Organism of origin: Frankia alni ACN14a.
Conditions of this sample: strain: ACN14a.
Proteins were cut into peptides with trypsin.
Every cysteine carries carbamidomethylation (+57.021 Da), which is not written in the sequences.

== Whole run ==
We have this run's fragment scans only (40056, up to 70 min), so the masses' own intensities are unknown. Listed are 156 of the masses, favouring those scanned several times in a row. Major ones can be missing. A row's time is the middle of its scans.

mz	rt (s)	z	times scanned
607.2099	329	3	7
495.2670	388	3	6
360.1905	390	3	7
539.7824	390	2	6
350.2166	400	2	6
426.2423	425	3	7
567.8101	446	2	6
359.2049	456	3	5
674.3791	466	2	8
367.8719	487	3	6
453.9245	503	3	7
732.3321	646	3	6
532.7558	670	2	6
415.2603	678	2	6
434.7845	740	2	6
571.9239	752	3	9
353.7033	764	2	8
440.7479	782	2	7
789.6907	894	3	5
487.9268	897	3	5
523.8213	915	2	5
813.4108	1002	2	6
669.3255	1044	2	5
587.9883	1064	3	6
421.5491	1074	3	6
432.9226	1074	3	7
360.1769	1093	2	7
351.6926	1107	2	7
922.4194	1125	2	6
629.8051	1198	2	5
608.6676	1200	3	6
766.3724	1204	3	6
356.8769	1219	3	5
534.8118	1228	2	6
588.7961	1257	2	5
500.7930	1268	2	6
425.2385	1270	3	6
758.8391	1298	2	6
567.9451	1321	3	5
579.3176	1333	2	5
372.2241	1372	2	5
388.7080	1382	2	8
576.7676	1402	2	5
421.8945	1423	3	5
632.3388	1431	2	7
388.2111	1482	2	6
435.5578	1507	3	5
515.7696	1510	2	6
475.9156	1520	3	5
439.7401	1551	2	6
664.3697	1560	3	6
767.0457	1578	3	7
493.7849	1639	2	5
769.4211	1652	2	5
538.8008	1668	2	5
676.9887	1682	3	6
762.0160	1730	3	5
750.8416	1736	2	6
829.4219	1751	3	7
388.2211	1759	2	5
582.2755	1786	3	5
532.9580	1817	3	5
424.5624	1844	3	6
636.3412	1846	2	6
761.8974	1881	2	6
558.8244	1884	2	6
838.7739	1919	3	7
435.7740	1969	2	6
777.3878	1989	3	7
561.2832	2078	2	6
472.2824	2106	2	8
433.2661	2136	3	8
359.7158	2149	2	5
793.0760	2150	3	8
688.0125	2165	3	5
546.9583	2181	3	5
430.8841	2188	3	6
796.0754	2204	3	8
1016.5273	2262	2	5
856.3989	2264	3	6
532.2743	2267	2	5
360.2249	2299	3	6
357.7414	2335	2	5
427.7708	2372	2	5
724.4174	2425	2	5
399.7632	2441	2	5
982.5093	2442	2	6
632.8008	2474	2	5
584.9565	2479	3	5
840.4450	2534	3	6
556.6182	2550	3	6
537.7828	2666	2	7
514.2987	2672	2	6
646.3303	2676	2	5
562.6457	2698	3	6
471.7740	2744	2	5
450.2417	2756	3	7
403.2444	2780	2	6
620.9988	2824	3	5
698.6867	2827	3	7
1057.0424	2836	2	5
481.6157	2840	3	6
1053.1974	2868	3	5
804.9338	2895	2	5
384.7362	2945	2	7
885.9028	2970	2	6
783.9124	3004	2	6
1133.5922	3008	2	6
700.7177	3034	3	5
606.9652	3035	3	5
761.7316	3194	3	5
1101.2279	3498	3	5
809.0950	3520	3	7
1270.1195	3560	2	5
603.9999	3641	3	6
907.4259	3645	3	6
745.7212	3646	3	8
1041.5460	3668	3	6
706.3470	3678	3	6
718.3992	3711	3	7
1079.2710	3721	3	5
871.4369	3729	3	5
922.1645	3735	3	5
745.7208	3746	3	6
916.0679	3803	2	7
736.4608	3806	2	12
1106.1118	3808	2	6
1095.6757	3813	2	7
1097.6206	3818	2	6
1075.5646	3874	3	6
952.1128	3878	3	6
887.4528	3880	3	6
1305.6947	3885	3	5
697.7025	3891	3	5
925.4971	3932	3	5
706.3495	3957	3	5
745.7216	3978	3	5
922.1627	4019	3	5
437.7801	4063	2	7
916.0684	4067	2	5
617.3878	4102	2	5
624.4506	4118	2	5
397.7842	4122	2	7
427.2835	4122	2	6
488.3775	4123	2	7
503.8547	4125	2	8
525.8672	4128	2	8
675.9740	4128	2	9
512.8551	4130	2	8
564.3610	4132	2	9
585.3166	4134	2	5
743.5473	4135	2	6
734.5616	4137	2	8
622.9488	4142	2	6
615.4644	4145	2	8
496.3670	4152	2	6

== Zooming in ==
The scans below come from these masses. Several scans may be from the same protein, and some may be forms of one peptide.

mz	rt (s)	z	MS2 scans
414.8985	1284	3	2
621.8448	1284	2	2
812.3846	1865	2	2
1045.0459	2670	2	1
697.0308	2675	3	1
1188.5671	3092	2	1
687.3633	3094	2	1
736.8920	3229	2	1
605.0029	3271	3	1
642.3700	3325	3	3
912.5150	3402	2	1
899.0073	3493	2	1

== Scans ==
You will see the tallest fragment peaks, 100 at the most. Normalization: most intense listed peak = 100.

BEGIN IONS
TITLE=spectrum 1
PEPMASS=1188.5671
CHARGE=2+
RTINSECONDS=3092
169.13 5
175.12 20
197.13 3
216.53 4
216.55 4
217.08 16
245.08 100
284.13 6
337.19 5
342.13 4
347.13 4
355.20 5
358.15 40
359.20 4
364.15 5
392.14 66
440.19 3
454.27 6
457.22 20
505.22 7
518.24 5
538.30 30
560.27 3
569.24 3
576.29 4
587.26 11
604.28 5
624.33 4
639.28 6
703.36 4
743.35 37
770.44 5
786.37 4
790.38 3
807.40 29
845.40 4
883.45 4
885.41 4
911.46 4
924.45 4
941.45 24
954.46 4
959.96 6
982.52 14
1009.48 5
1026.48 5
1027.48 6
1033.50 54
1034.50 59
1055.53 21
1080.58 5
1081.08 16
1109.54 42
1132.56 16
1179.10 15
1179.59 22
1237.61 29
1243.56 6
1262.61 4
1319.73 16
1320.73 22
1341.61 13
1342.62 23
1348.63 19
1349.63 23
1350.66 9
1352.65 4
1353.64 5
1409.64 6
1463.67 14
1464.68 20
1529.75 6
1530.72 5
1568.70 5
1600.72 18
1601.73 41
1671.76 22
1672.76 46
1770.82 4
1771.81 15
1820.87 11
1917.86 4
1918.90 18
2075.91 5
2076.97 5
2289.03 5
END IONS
First choice: unassigned

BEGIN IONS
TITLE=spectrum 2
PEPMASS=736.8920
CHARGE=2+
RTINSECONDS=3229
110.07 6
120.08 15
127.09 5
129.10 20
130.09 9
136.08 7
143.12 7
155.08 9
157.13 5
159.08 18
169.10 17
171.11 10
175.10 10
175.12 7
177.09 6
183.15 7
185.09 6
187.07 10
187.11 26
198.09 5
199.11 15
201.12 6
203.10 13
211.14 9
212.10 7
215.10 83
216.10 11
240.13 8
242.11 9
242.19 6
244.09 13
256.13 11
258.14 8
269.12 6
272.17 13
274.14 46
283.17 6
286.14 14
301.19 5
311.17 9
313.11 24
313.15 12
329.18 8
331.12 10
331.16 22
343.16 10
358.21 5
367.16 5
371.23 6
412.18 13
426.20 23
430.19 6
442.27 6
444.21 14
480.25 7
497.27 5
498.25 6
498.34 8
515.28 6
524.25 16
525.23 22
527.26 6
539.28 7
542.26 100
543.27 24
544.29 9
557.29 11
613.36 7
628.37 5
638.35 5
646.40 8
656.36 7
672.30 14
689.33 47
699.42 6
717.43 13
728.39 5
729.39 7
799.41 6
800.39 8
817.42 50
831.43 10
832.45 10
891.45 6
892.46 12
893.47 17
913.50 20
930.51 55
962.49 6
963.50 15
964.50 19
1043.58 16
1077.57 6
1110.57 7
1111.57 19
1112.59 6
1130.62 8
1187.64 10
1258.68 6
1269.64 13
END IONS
First choice: VDAGSLLKFPNGPTG
Posterior probability: 0.99
Source protein: Carveol dehydrogenase (FRAAL0316, Q0RTV6)
What each peak is:
120.08: imm. F
127.09: int(GP-28)
155.08: int(GP)
159.08: y2-18
171.11: int(PT-28)
177.09: y2
187.07: int(DA)
187.11: a2
198.09: int(AGS-18)
199.11: int(PT)
201.12: int(SL)
212.10: int(PN)
215.10: b2
216.10: int(AGS)
242.19: int(LK)
244.09: int(DAG)
256.13: y3-18
258.14: a3
269.12: int(PNG)
274.14: y3
286.14: b3
313.15: y4-18
329.18: int(AGSL)
331.12: int(DAGS)
331.16: y4
343.16: b4
371.23: int(GSLL)
412.18: b5-18
430.19: b5
524.25: y6-18
525.23: y6-17
542.26: y6
638.35: b7-18
656.36: b7
672.30: y7-17
689.33: y7
799.41: y8-18
800.39: y8-17
817.42: y8
930.51: y9
1043.58: y10
1130.62: y11
1187.64: y12
1258.68: y13
Further peaks fit a co-eluting peptide: TTGTFAYDDLLPR (2+, m/z 735.37): y1 175.12, b2 203.10, y2 272.17, y4 498.34, y5 613.36, y6 728.39, y7 891.45, y8 962.49

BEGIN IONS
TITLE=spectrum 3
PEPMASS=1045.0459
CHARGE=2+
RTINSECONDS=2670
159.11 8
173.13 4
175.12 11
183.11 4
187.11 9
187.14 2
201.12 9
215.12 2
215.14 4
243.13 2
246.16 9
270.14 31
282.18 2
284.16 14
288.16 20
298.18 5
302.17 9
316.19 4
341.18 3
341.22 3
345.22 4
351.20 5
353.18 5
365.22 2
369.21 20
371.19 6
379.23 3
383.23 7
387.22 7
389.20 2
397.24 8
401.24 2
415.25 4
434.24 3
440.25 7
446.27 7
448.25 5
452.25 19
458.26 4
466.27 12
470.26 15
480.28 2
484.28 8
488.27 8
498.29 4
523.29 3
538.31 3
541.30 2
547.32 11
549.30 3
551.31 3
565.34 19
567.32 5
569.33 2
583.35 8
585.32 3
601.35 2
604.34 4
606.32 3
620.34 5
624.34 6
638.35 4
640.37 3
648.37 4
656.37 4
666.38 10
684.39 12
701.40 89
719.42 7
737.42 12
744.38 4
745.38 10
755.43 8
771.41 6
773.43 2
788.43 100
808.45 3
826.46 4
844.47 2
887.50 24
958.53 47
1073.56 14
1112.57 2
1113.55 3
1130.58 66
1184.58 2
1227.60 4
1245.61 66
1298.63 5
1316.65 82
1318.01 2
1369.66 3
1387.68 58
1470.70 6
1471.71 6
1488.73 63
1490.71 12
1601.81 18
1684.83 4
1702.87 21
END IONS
First choice: SVTVTLTAADGDAVSPGTTVAR
Posterior probability: 0.99
Source protein: Nicotinate-nucleotide pyrophosphorylase [carboxylating] (nadC, Q0RB91)
What each peak is:
159.11: a2
173.13: int(VT-28)
175.12: y1
183.11: int(VT-18)
187.11: b2
187.14: int(TL-28)
201.12: int(VT)
215.14: int(TL)
246.16: y2
270.14: b3-18
284.16: int(VSP)
288.16: b3
298.18: int(TLT-18)
302.17: int(TVT)
316.19: int(TLT)
345.22: y3
369.21: b4-18
387.22: b4
401.24: int(VTVT)
446.27: y4
470.26: b5-18
488.27: b5
547.32: y5
583.35: b6-18
601.35: b6
604.34: y6
701.40: y7
755.43: b8-18
788.43: y8
826.46: b9-18
887.50: y9
958.53: y10
1073.56: y11
1112.57: y12-18
1130.58: y12
1184.58: b13-18
1227.60: y13-18
1245.61: y13
1298.63: y14-18
1316.65: y14
1387.68: y15
1471.71: y16-17
1488.73: y16
1601.81: y17
1702.87: y18

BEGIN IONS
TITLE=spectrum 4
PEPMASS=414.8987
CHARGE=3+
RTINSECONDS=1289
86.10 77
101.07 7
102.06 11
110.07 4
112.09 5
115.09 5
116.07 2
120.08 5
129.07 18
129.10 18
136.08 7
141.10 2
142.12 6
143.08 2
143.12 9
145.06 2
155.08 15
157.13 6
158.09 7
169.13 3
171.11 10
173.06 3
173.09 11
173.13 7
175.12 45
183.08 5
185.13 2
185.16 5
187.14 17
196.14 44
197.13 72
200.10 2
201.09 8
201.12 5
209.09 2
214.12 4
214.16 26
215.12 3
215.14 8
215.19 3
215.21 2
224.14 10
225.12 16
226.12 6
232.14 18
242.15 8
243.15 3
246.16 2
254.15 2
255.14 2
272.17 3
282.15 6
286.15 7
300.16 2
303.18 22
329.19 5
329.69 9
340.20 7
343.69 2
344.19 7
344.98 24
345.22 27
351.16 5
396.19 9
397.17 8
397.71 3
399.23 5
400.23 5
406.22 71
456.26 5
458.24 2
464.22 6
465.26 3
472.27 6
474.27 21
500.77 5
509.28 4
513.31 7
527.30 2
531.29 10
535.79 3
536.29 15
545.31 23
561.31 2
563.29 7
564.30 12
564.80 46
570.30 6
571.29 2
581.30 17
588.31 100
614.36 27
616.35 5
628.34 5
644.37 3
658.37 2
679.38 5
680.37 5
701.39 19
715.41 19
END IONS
First choice: EAVNKGVAELGR
Posterior probability: 0.99
Source protein: Carveol dehydrogenase (FRAAL0316, Q0RTV6)
What each peak is:
86.10: imm. L/I
102.06: a1
112.09: imm. R-17
158.09: y1-17
173.09: a2
175.12: y1
183.08: b2-18
201.09: b2
215.12: y2-17
232.14: y2
282.15: b3-18
300.16: b6^2
345.22: y3
396.19: b4-18
397.17: b4-17
456.26: y4-18
472.27: y9^2
474.27: y4
527.30: y5-18
545.31: y5
581.30: b6-18
680.37: b7-18
701.39: y7

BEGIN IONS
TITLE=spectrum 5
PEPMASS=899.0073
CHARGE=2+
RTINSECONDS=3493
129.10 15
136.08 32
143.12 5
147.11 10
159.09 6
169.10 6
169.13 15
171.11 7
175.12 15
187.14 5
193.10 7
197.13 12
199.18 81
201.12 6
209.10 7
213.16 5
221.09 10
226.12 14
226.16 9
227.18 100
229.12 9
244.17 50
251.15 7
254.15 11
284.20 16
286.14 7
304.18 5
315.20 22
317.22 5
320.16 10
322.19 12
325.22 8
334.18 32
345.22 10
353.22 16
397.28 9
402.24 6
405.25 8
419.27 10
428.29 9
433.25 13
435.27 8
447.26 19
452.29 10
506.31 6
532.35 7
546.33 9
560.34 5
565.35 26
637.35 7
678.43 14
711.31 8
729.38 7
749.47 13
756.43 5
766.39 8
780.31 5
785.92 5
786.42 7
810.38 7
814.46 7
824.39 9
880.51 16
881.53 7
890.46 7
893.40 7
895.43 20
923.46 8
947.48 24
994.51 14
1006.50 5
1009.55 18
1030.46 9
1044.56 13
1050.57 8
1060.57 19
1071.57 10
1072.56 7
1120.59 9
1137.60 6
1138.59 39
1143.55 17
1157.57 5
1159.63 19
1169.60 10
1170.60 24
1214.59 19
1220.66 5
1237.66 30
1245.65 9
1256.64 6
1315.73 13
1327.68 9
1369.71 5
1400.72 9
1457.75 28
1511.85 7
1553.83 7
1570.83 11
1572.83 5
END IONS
First choice: ILIGYVEEMALHLAPK
Posterior probability: 0.99
Source protein: Carveol dehydrogenase (FRAAL0316, Q0RTV6)
What each peak is:
129.10: y1-18
136.08: imm. Y
143.12: int(IG-28)
147.11: y1
169.10: int(AP)
171.11: int(IG)
193.10: int(GY-28)
199.18: a2
201.12: int(VE-28)
221.09: int(GY)
226.16: y2-18
227.18: b2
229.12: int(VE)
244.17: y2
251.15: int(LH)
284.20: int(LIG)
315.20: y3
320.16: int(GYV)
322.19: int(ALH)
334.18: int(IGY)
397.28: b4
428.29: y4
433.25: int(IGYV)
435.27: int(ALHL)
447.26: int(LIGY)
532.35: a5
560.34: b5
565.35: y5
678.43: y6
729.38: y13^2
749.47: y7
785.92: y14^2
786.42: y14^2+i
880.51: y8
1009.55: y9
1120.59: y10-18
1138.59: y10
1237.66: y11
1369.71: b12
1400.72: y12
1457.75: y13
1553.83: b14
1570.83: y14

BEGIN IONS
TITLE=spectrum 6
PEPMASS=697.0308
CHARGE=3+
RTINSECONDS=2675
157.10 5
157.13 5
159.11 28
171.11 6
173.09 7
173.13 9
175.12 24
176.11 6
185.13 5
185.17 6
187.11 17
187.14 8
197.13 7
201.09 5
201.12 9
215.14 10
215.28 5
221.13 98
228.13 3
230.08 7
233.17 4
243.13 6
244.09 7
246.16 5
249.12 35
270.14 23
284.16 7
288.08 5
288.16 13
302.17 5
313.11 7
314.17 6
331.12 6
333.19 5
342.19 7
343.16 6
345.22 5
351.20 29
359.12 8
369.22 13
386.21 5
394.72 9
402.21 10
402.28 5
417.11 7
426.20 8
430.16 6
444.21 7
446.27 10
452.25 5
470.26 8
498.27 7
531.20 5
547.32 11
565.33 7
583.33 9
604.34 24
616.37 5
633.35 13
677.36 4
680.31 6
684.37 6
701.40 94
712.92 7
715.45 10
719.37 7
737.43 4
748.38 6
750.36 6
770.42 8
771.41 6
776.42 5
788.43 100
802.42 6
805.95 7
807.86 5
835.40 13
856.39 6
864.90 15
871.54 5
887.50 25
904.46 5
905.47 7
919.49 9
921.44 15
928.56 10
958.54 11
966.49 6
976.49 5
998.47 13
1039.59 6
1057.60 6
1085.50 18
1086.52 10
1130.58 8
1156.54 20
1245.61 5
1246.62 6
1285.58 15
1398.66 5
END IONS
Same neutral mass as scan 3, at another charge and at about the same time. Recurring here: scan 3's y5, y6, y7, y8, y9, y10, y12 and y13.
First choice: SVTVTLTAADGDAVSPGTTVAR
Posterior probability: 0.99
Source protein: Nicotinate-nucleotide pyrophosphorylase [carboxylating] (nadC, Q0RB91)
What each peak is:
159.11: a2
171.11: int(AV)
173.09: int(TA)
173.13: int(VT-28)
175.12: y1
187.11: b2
187.14: int(TL-28)
197.13: int(TL-18)
201.12: int(VT)
215.14: int(TL)
244.09: int(ADG)
246.16: y2
270.14: b3-18
284.16: int(VSP)
288.08: int(DGD)
288.16: b3
302.17: int(TVT)
342.19: y7-18^2
343.16: int(GDAV)
345.22: y3
351.20: y7^2
369.22: b4-18
394.72: y8^2
446.27: y4
470.26: b5-18
547.32: y5
604.34: y6
684.37: y7-17
701.40: y7
770.42: y8-18
771.41: y8-17
788.43: y8
887.50: y9
958.54: y10
1130.58: y12
1245.61: y13
1246.62: y13+i

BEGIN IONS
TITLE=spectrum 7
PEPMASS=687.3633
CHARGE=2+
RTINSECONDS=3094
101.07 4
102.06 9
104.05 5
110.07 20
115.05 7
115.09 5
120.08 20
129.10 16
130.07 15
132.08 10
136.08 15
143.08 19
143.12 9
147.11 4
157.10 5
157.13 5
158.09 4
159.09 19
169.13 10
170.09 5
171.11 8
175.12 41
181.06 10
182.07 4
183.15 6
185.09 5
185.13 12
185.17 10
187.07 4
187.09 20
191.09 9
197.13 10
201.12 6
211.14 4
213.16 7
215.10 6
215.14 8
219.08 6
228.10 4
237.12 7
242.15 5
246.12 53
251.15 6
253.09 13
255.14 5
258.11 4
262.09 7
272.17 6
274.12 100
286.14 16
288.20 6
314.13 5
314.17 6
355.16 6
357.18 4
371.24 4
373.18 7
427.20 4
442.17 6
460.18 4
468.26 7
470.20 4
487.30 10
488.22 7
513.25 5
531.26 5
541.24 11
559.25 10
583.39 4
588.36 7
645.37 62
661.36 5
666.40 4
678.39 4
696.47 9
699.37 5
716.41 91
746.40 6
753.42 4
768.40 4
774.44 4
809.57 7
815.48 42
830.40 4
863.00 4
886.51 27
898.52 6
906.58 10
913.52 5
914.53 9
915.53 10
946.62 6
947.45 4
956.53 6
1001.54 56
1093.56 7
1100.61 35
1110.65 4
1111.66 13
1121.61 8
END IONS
First choice: SWVDAVAGTGAAIR
Posterior probability: 0.99
Source protein: Nicotinate-nucleotide pyrophosphorylase [carboxylating] (nadC, Q0RB91)
What each peak is:
115.09: int(AA-28)
143.08: int(AA)
143.12: int(AV-28)
157.13: int(AI-28)
158.09: y1-17
159.09: imm. W
171.11: int(AV)
175.12: y1
185.13: int(AI)
187.07: int(DA)
215.10: int(VD)
242.15: int(AVA)
246.12: a2
274.12: b2
286.14: int(VDA)
288.20: y2
357.18: int(DAVA)
470.20: b4-18
487.30: y5
488.22: b4
531.26: a5
541.24: b5-18
559.25: b5
645.37: y7
716.41: y8
815.48: y9
886.51: y10
1001.54: y11
1100.61: y12

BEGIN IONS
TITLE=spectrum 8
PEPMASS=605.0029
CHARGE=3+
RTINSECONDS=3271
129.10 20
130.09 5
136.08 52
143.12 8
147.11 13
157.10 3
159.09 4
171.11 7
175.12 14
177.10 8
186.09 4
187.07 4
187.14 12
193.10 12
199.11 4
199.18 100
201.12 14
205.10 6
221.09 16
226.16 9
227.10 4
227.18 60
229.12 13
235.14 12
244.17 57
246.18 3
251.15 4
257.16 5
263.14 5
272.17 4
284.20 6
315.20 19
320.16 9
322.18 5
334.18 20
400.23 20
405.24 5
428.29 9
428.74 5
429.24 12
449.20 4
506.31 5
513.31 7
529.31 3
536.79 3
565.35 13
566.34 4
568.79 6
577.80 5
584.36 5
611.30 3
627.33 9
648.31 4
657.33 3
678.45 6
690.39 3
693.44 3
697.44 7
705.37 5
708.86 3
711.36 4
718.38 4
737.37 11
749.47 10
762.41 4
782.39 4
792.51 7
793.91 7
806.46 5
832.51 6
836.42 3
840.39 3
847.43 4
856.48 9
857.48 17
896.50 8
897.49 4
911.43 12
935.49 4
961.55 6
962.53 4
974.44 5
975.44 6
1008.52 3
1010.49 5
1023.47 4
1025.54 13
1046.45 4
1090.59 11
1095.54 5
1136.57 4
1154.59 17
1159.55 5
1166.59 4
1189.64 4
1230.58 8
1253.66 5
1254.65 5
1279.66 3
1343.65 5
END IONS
Against scan 5, the neutral mass is about 15.99 Da heavier. Shared peaks include scan 5's b2, y1, y2, y3, y4, y5 and y7. Shifted by that mass, divided by the ion's charge: that scan's y8 to 896.50, y9 to 1025.54, y10 to 1154.59, y11 to 1253.66, y13^2 to 737.37.
First choice: ILIGYVEEM(ox)ALHLAPK
Posterior probability: 0.99
Source protein: Carveol dehydrogenase (FRAAL0316, Q0RTV6)
What each peak is:
129.10: y1-18
130.09: y1-17
136.08: imm. Y
143.12: int(IG-28)
147.11: y1
171.11: int(IG)
193.10: int(GY-28)
199.18: a2
201.12: int(VE-28)
221.09: int(GY)
226.16: y2-18
227.18: b2
229.12: int(VE)
235.14: int(YV-28)
244.17: y2
251.15: int(LH)
263.14: int(YV)
284.20: int(LIG)
315.20: y3
320.16: int(GYV)
334.18: int(IGY)
428.29: y4
449.20: int(GYVE)
565.35: y5
568.79: y10-18^2
627.33: y11^2
737.37: y13^2
749.47: y7
793.91: y14^2
832.51: y8-64
896.50: y8
961.55: y9-64
1008.52: y9-17
1025.54: y9
1090.59: y10-64
1136.57: y10-18
1154.59: y10
1253.66: y11

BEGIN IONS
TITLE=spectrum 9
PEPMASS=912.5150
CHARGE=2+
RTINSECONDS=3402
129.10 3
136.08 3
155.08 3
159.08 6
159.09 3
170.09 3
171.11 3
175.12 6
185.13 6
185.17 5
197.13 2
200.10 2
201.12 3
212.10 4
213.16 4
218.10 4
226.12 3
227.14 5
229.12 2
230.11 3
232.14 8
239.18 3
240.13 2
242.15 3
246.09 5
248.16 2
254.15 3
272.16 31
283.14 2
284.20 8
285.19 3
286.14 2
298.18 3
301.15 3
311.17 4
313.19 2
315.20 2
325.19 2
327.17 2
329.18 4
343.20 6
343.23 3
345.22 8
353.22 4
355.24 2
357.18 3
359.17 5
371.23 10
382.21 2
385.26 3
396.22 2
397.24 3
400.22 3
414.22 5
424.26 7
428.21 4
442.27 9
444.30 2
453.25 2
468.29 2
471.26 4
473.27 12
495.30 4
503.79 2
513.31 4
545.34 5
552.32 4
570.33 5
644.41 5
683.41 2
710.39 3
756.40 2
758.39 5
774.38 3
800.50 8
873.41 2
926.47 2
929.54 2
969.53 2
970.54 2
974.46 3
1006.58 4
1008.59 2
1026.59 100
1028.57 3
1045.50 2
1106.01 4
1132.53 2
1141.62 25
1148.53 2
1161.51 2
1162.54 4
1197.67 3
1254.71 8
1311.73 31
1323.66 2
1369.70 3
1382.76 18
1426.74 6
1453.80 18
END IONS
First choice: SALVAAGLDPEGVVTVIGR
Posterior probability: 0.99
Source protein: Nicotinate-nucleotide pyrophosphorylase [carboxylating] (nadC, Q0RB91)
What each peak is:
159.08: b2
171.11: int(VA)
175.12: y1
185.13: int(AL)
185.17: int(LV-28)
200.10: int(AAG)
201.12: int(VT)
213.16: int(LV)
229.12: int(LD)
232.14: y2
242.15: int(VAA)
254.15: b3-18
272.16: b3
284.20: int(ALV)
286.14: int(GLD)
313.19: int(AAGL)
343.23: a4
345.22: y3
353.22: b4-18
357.18: int(AGLD)
371.23: b4
424.26: b5-18
442.27: b5
444.30: y4
495.30: b6-18
513.31: b6
545.34: y5
552.32: b7-18
570.33: b7
644.41: y6
683.41: b8
800.50: y8
929.54: y9
1008.59: y10-18
1026.59: y10
1141.62: y11
1254.71: y12
1311.73: y13
1382.76: y14
1453.80: y15
Further peaks fit a co-eluting peptide: NMITGAAQMDGAILVVSATDGPM(ox)PQTK (3+, m/z 911.79): b2 246.09, y2 248.16, b3 359.17, y4 473.27, y7 774.38, y11 1148.53, b12 1161.51

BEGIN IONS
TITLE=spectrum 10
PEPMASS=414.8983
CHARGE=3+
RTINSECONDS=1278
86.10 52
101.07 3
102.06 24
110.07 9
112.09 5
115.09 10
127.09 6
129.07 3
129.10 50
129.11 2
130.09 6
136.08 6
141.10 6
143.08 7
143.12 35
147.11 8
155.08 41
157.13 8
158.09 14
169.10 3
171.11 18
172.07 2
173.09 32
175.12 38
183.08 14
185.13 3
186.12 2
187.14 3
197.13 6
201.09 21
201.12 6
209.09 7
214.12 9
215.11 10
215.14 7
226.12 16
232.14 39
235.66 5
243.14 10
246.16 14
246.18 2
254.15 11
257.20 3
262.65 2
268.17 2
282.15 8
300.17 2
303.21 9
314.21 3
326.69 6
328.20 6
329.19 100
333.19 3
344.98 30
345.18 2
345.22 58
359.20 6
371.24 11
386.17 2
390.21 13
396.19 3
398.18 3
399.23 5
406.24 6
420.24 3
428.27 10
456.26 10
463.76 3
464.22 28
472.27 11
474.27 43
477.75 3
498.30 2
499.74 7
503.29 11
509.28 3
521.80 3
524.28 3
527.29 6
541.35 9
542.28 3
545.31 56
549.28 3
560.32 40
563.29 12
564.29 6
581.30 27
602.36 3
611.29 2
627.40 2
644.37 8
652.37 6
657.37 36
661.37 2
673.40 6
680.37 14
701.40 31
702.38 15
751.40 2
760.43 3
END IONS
The same precursor as scan 4 and at about the same time. Recurring here: scan 4's b2, y1, y2, y3, y4, y5, y7 and y9^2.
First choice: EAVNKGVAELGR
Posterior probability: 0.99
Source protein: Carveol dehydrogenase (FRAAL0316, Q0RTV6)
What each peak is:
86.10: imm. L/I
102.06: a1
112.09: imm. R-17
129.11: imm. R
143.12: int(AV-28)
158.09: y1-17
171.11: int(AV)
173.09: a2
175.12: y1
183.08: b2-18
186.12: int(KG)
201.09: b2
214.12: int(VN)
215.11: y2-17
232.14: y2
262.65: b5-18^2
282.15: b3-18
300.17: int(NKG)
328.20: y3-17
345.22: y3
396.19: b4-18
399.23: int(VNKG)
406.24: y8-18^2
456.26: y4-18
463.76: y9-17^2
472.27: y9^2
474.27: y4
521.80: y10^2
524.28: b5-18
527.29: y5-18
545.31: y5
581.30: b6-18
644.37: y6
680.37: b7-18
701.40: y7
751.40: b8-18

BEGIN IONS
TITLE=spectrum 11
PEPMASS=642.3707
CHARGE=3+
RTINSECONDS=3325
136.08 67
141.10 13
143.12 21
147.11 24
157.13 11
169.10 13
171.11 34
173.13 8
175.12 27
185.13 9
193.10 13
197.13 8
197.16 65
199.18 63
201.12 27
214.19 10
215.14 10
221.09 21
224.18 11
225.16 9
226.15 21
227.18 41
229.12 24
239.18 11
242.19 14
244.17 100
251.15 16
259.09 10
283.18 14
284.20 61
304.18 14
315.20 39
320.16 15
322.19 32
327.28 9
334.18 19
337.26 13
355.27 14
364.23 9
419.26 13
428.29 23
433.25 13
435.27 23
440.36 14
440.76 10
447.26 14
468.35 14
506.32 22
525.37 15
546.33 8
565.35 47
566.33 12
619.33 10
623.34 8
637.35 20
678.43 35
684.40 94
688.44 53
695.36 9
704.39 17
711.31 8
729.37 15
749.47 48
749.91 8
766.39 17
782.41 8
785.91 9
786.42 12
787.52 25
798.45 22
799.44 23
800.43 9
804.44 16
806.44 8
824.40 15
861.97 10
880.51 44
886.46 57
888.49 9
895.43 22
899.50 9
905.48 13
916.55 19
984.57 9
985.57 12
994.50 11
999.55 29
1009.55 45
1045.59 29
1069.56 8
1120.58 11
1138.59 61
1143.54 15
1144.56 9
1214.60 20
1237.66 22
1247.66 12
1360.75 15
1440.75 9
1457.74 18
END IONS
Relative to scan 5, this peptide measures about 128.09 Da heavier. Recurring here: scan 5's y7, y8, y9, y10, y11, y13, y13^2 and y14^2. Shifted by that mass: that scan's b2 to 355.27 (b3 here), b4 to 525.37 (b5 here), b5 to 688.44 (b6 here).
First choice: KILIGYVEEMALHLAPK
Posterior probability: 0.99
Source protein: Carveol dehydrogenase (FRAAL0316, Q0RTV6)
What each peak is:
136.08: imm. Y
141.10: int(AP-28)
143.12: int(IG-28)
147.11: y1
157.13: int(AL-28)
169.10: int(AP)
171.11: int(IG)
185.13: int(AL)
193.10: int(GY-28)
199.18: int(IL-28)
201.12: int(VE-28)
214.19: a2
221.09: int(GY)
224.18: b2-18
225.16: b2-17
226.15: y2-18
227.18: int(IL)
229.12: int(VE)
242.19: b2
244.17: y2
251.15: int(LH)
259.09: int(EE)
283.18: y5^2
284.20: int(LIG)
315.20: y3
320.16: int(GYV)
322.19: int(ALH)
327.28: a3
334.18: int(IGY)
337.26: b3-18
355.27: b3
364.23: int(LHL)
428.29: y4
433.25: int(IGYV)
435.27: int(ALHL)
440.36: a4
440.76: y8^2
447.26: int(LIGY)
468.35: b4
525.37: b5
565.35: y5
619.33: y11^2
678.43: y6
688.44: b6
729.37: y13^2
749.47: y7
785.91: y14^2
786.42: y14^2+i
880.51: y8
916.55: b8
1009.55: y9
1045.59: b9
1120.58: y10-18
1138.59: y10
1237.66: y11
1247.66: b11
1360.75: b12
1457.74: y13

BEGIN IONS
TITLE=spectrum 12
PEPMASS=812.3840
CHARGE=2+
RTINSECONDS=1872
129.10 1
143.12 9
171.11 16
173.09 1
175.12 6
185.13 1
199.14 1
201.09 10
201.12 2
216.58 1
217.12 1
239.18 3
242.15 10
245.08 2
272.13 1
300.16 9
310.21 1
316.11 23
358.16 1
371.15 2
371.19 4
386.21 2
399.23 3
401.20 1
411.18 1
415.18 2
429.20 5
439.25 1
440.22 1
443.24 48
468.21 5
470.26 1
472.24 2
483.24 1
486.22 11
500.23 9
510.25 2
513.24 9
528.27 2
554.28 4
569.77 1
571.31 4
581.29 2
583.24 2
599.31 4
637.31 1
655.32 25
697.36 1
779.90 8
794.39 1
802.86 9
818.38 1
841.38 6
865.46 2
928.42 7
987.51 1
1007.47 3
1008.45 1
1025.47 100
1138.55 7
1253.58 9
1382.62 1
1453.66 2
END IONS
First choice: AVAEDLPSGEPDGPGGR
Posterior probability: 0.99
Source protein: Nicotinate-nucleotide pyrophosphorylase [carboxylating] (nadC, Q0RB91)
What each peak is:
143.12: a2
171.11: b2
173.09: int(AE-28)
175.12: y1
201.09: int(AE)
242.15: b3
245.08: int(ED)
300.16: int(VAE)
316.11: int(AED)
358.16: int(EDL)
371.19: b4
386.21: y4
415.18: int(VAED)
429.20: int(AEDL)
443.24: y5
468.21: b5-18
486.22: b5
513.24: y11^2
569.77: y12^2
571.31: a6
581.29: b6-18
583.24: int(PSGEPD)
599.31: b6
637.31: y7-18
655.32: y7
841.38: y9
928.42: y10
1007.47: y11-18
1008.45: y11-17
1025.47: y11
1138.55: y12
1253.58: y13
1382.62: y14
1453.66: y15

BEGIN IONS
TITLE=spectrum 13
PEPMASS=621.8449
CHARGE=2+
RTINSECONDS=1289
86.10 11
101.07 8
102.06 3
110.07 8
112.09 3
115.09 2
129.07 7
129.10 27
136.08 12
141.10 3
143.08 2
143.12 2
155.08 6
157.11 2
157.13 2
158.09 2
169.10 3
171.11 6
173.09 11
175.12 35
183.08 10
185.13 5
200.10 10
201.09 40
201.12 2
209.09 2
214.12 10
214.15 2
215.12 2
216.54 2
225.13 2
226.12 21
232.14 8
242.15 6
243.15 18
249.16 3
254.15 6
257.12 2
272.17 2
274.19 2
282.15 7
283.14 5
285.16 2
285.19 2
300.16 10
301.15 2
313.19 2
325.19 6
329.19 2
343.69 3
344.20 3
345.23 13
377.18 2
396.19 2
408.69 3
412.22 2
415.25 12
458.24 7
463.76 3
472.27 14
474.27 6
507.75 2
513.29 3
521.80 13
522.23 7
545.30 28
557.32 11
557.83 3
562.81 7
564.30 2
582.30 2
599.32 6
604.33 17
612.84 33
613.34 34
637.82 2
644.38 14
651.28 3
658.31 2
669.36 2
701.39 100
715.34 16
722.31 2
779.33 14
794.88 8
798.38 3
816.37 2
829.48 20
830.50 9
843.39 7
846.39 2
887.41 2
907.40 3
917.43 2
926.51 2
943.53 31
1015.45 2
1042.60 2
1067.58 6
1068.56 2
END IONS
The same neutral mass as scan 4, in a different charge state and at about the same time. Recurring here: that scan's b2, y1, y2, y3, y4, y5, y7 and y9^2.
First choice: EAVNKGVAELGR
Posterior probability: 0.99
Source protein: Carveol dehydrogenase (FRAAL0316, Q0RTV6)
What each peak is:
86.10: imm. L/I
102.06: a1
112.09: imm. R-17
143.12: int(AV-28)
157.11: y1-18
158.09: y1-17
171.11: int(AV)
173.09: a2
175.12: y1
183.08: b2-18
201.09: b2
214.12: int(VN)
215.12: y2-17
232.14: y2
243.15: int(NK)
282.15: b3-18
285.16: int(AVN)
285.19: int(KGV)
300.16: b3
345.23: y3
396.19: b4-18
415.25: y8^2
463.76: y9-17^2
472.27: y9^2
474.27: y4
513.29: y10-17^2
521.80: y10^2
545.30: y5
557.32: y11^2
599.32: b6
612.84: parent-18^2
613.34: parent-17^2
644.38: y6
701.39: y7
829.48: y8
926.51: y9-17
943.53: y9
1042.60: y10
1068.56: b11

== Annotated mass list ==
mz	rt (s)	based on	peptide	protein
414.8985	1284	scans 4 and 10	EAVNKGVAELGR	Carveol dehydrogenase (Q0RTV6)
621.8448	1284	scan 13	EAVNKGVAELGR	Carveol dehydrogenase (Q0RTV6)
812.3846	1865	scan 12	AVAEDLPSGEPDGPGGR	nadC
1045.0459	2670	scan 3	SVTVTLTAADGDAVSPGTTVAR	nadC
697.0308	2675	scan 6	SVTVTLTAADGDAVSPGTTVAR	nadC
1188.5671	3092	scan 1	no label	-
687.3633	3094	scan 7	SWVDAVAGTGAAIR	nadC
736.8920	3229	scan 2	VDAGSLLKFPNGPTG	Carveol dehydrogenase (Q0RTV6)
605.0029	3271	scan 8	ILIGYVEEM(ox)ALHLAPK	Carveol dehydrogenase (Q0RTV6)
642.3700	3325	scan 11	KILIGYVEEMALHLAPK	Carveol dehydrogenase (Q0RTV6)
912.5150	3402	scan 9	SALVAAGLDPEGVVTVIGR	nadC
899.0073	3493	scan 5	ILIGYVEEMALHLAPK	Carveol dehydrogenase (Q0RTV6)

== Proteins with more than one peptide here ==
- Scans 2, 4, 5, 8, 10, 11 and 13: 4 peptides of Carveol dehydrogenase (FRAAL0316, Q0RTV6). These scans cover residues 85-96, 178-194 and 274-288 of its 288 residues.
- Scans 3, 6, 7, 9 and 12: 4 peptides of Nicotinate-nucleotide pyrophosphorylase [carboxylating] (nadC, Q0RB91). These scans cover residues 41-76, 123-144 and 175-188 of its 358 residues.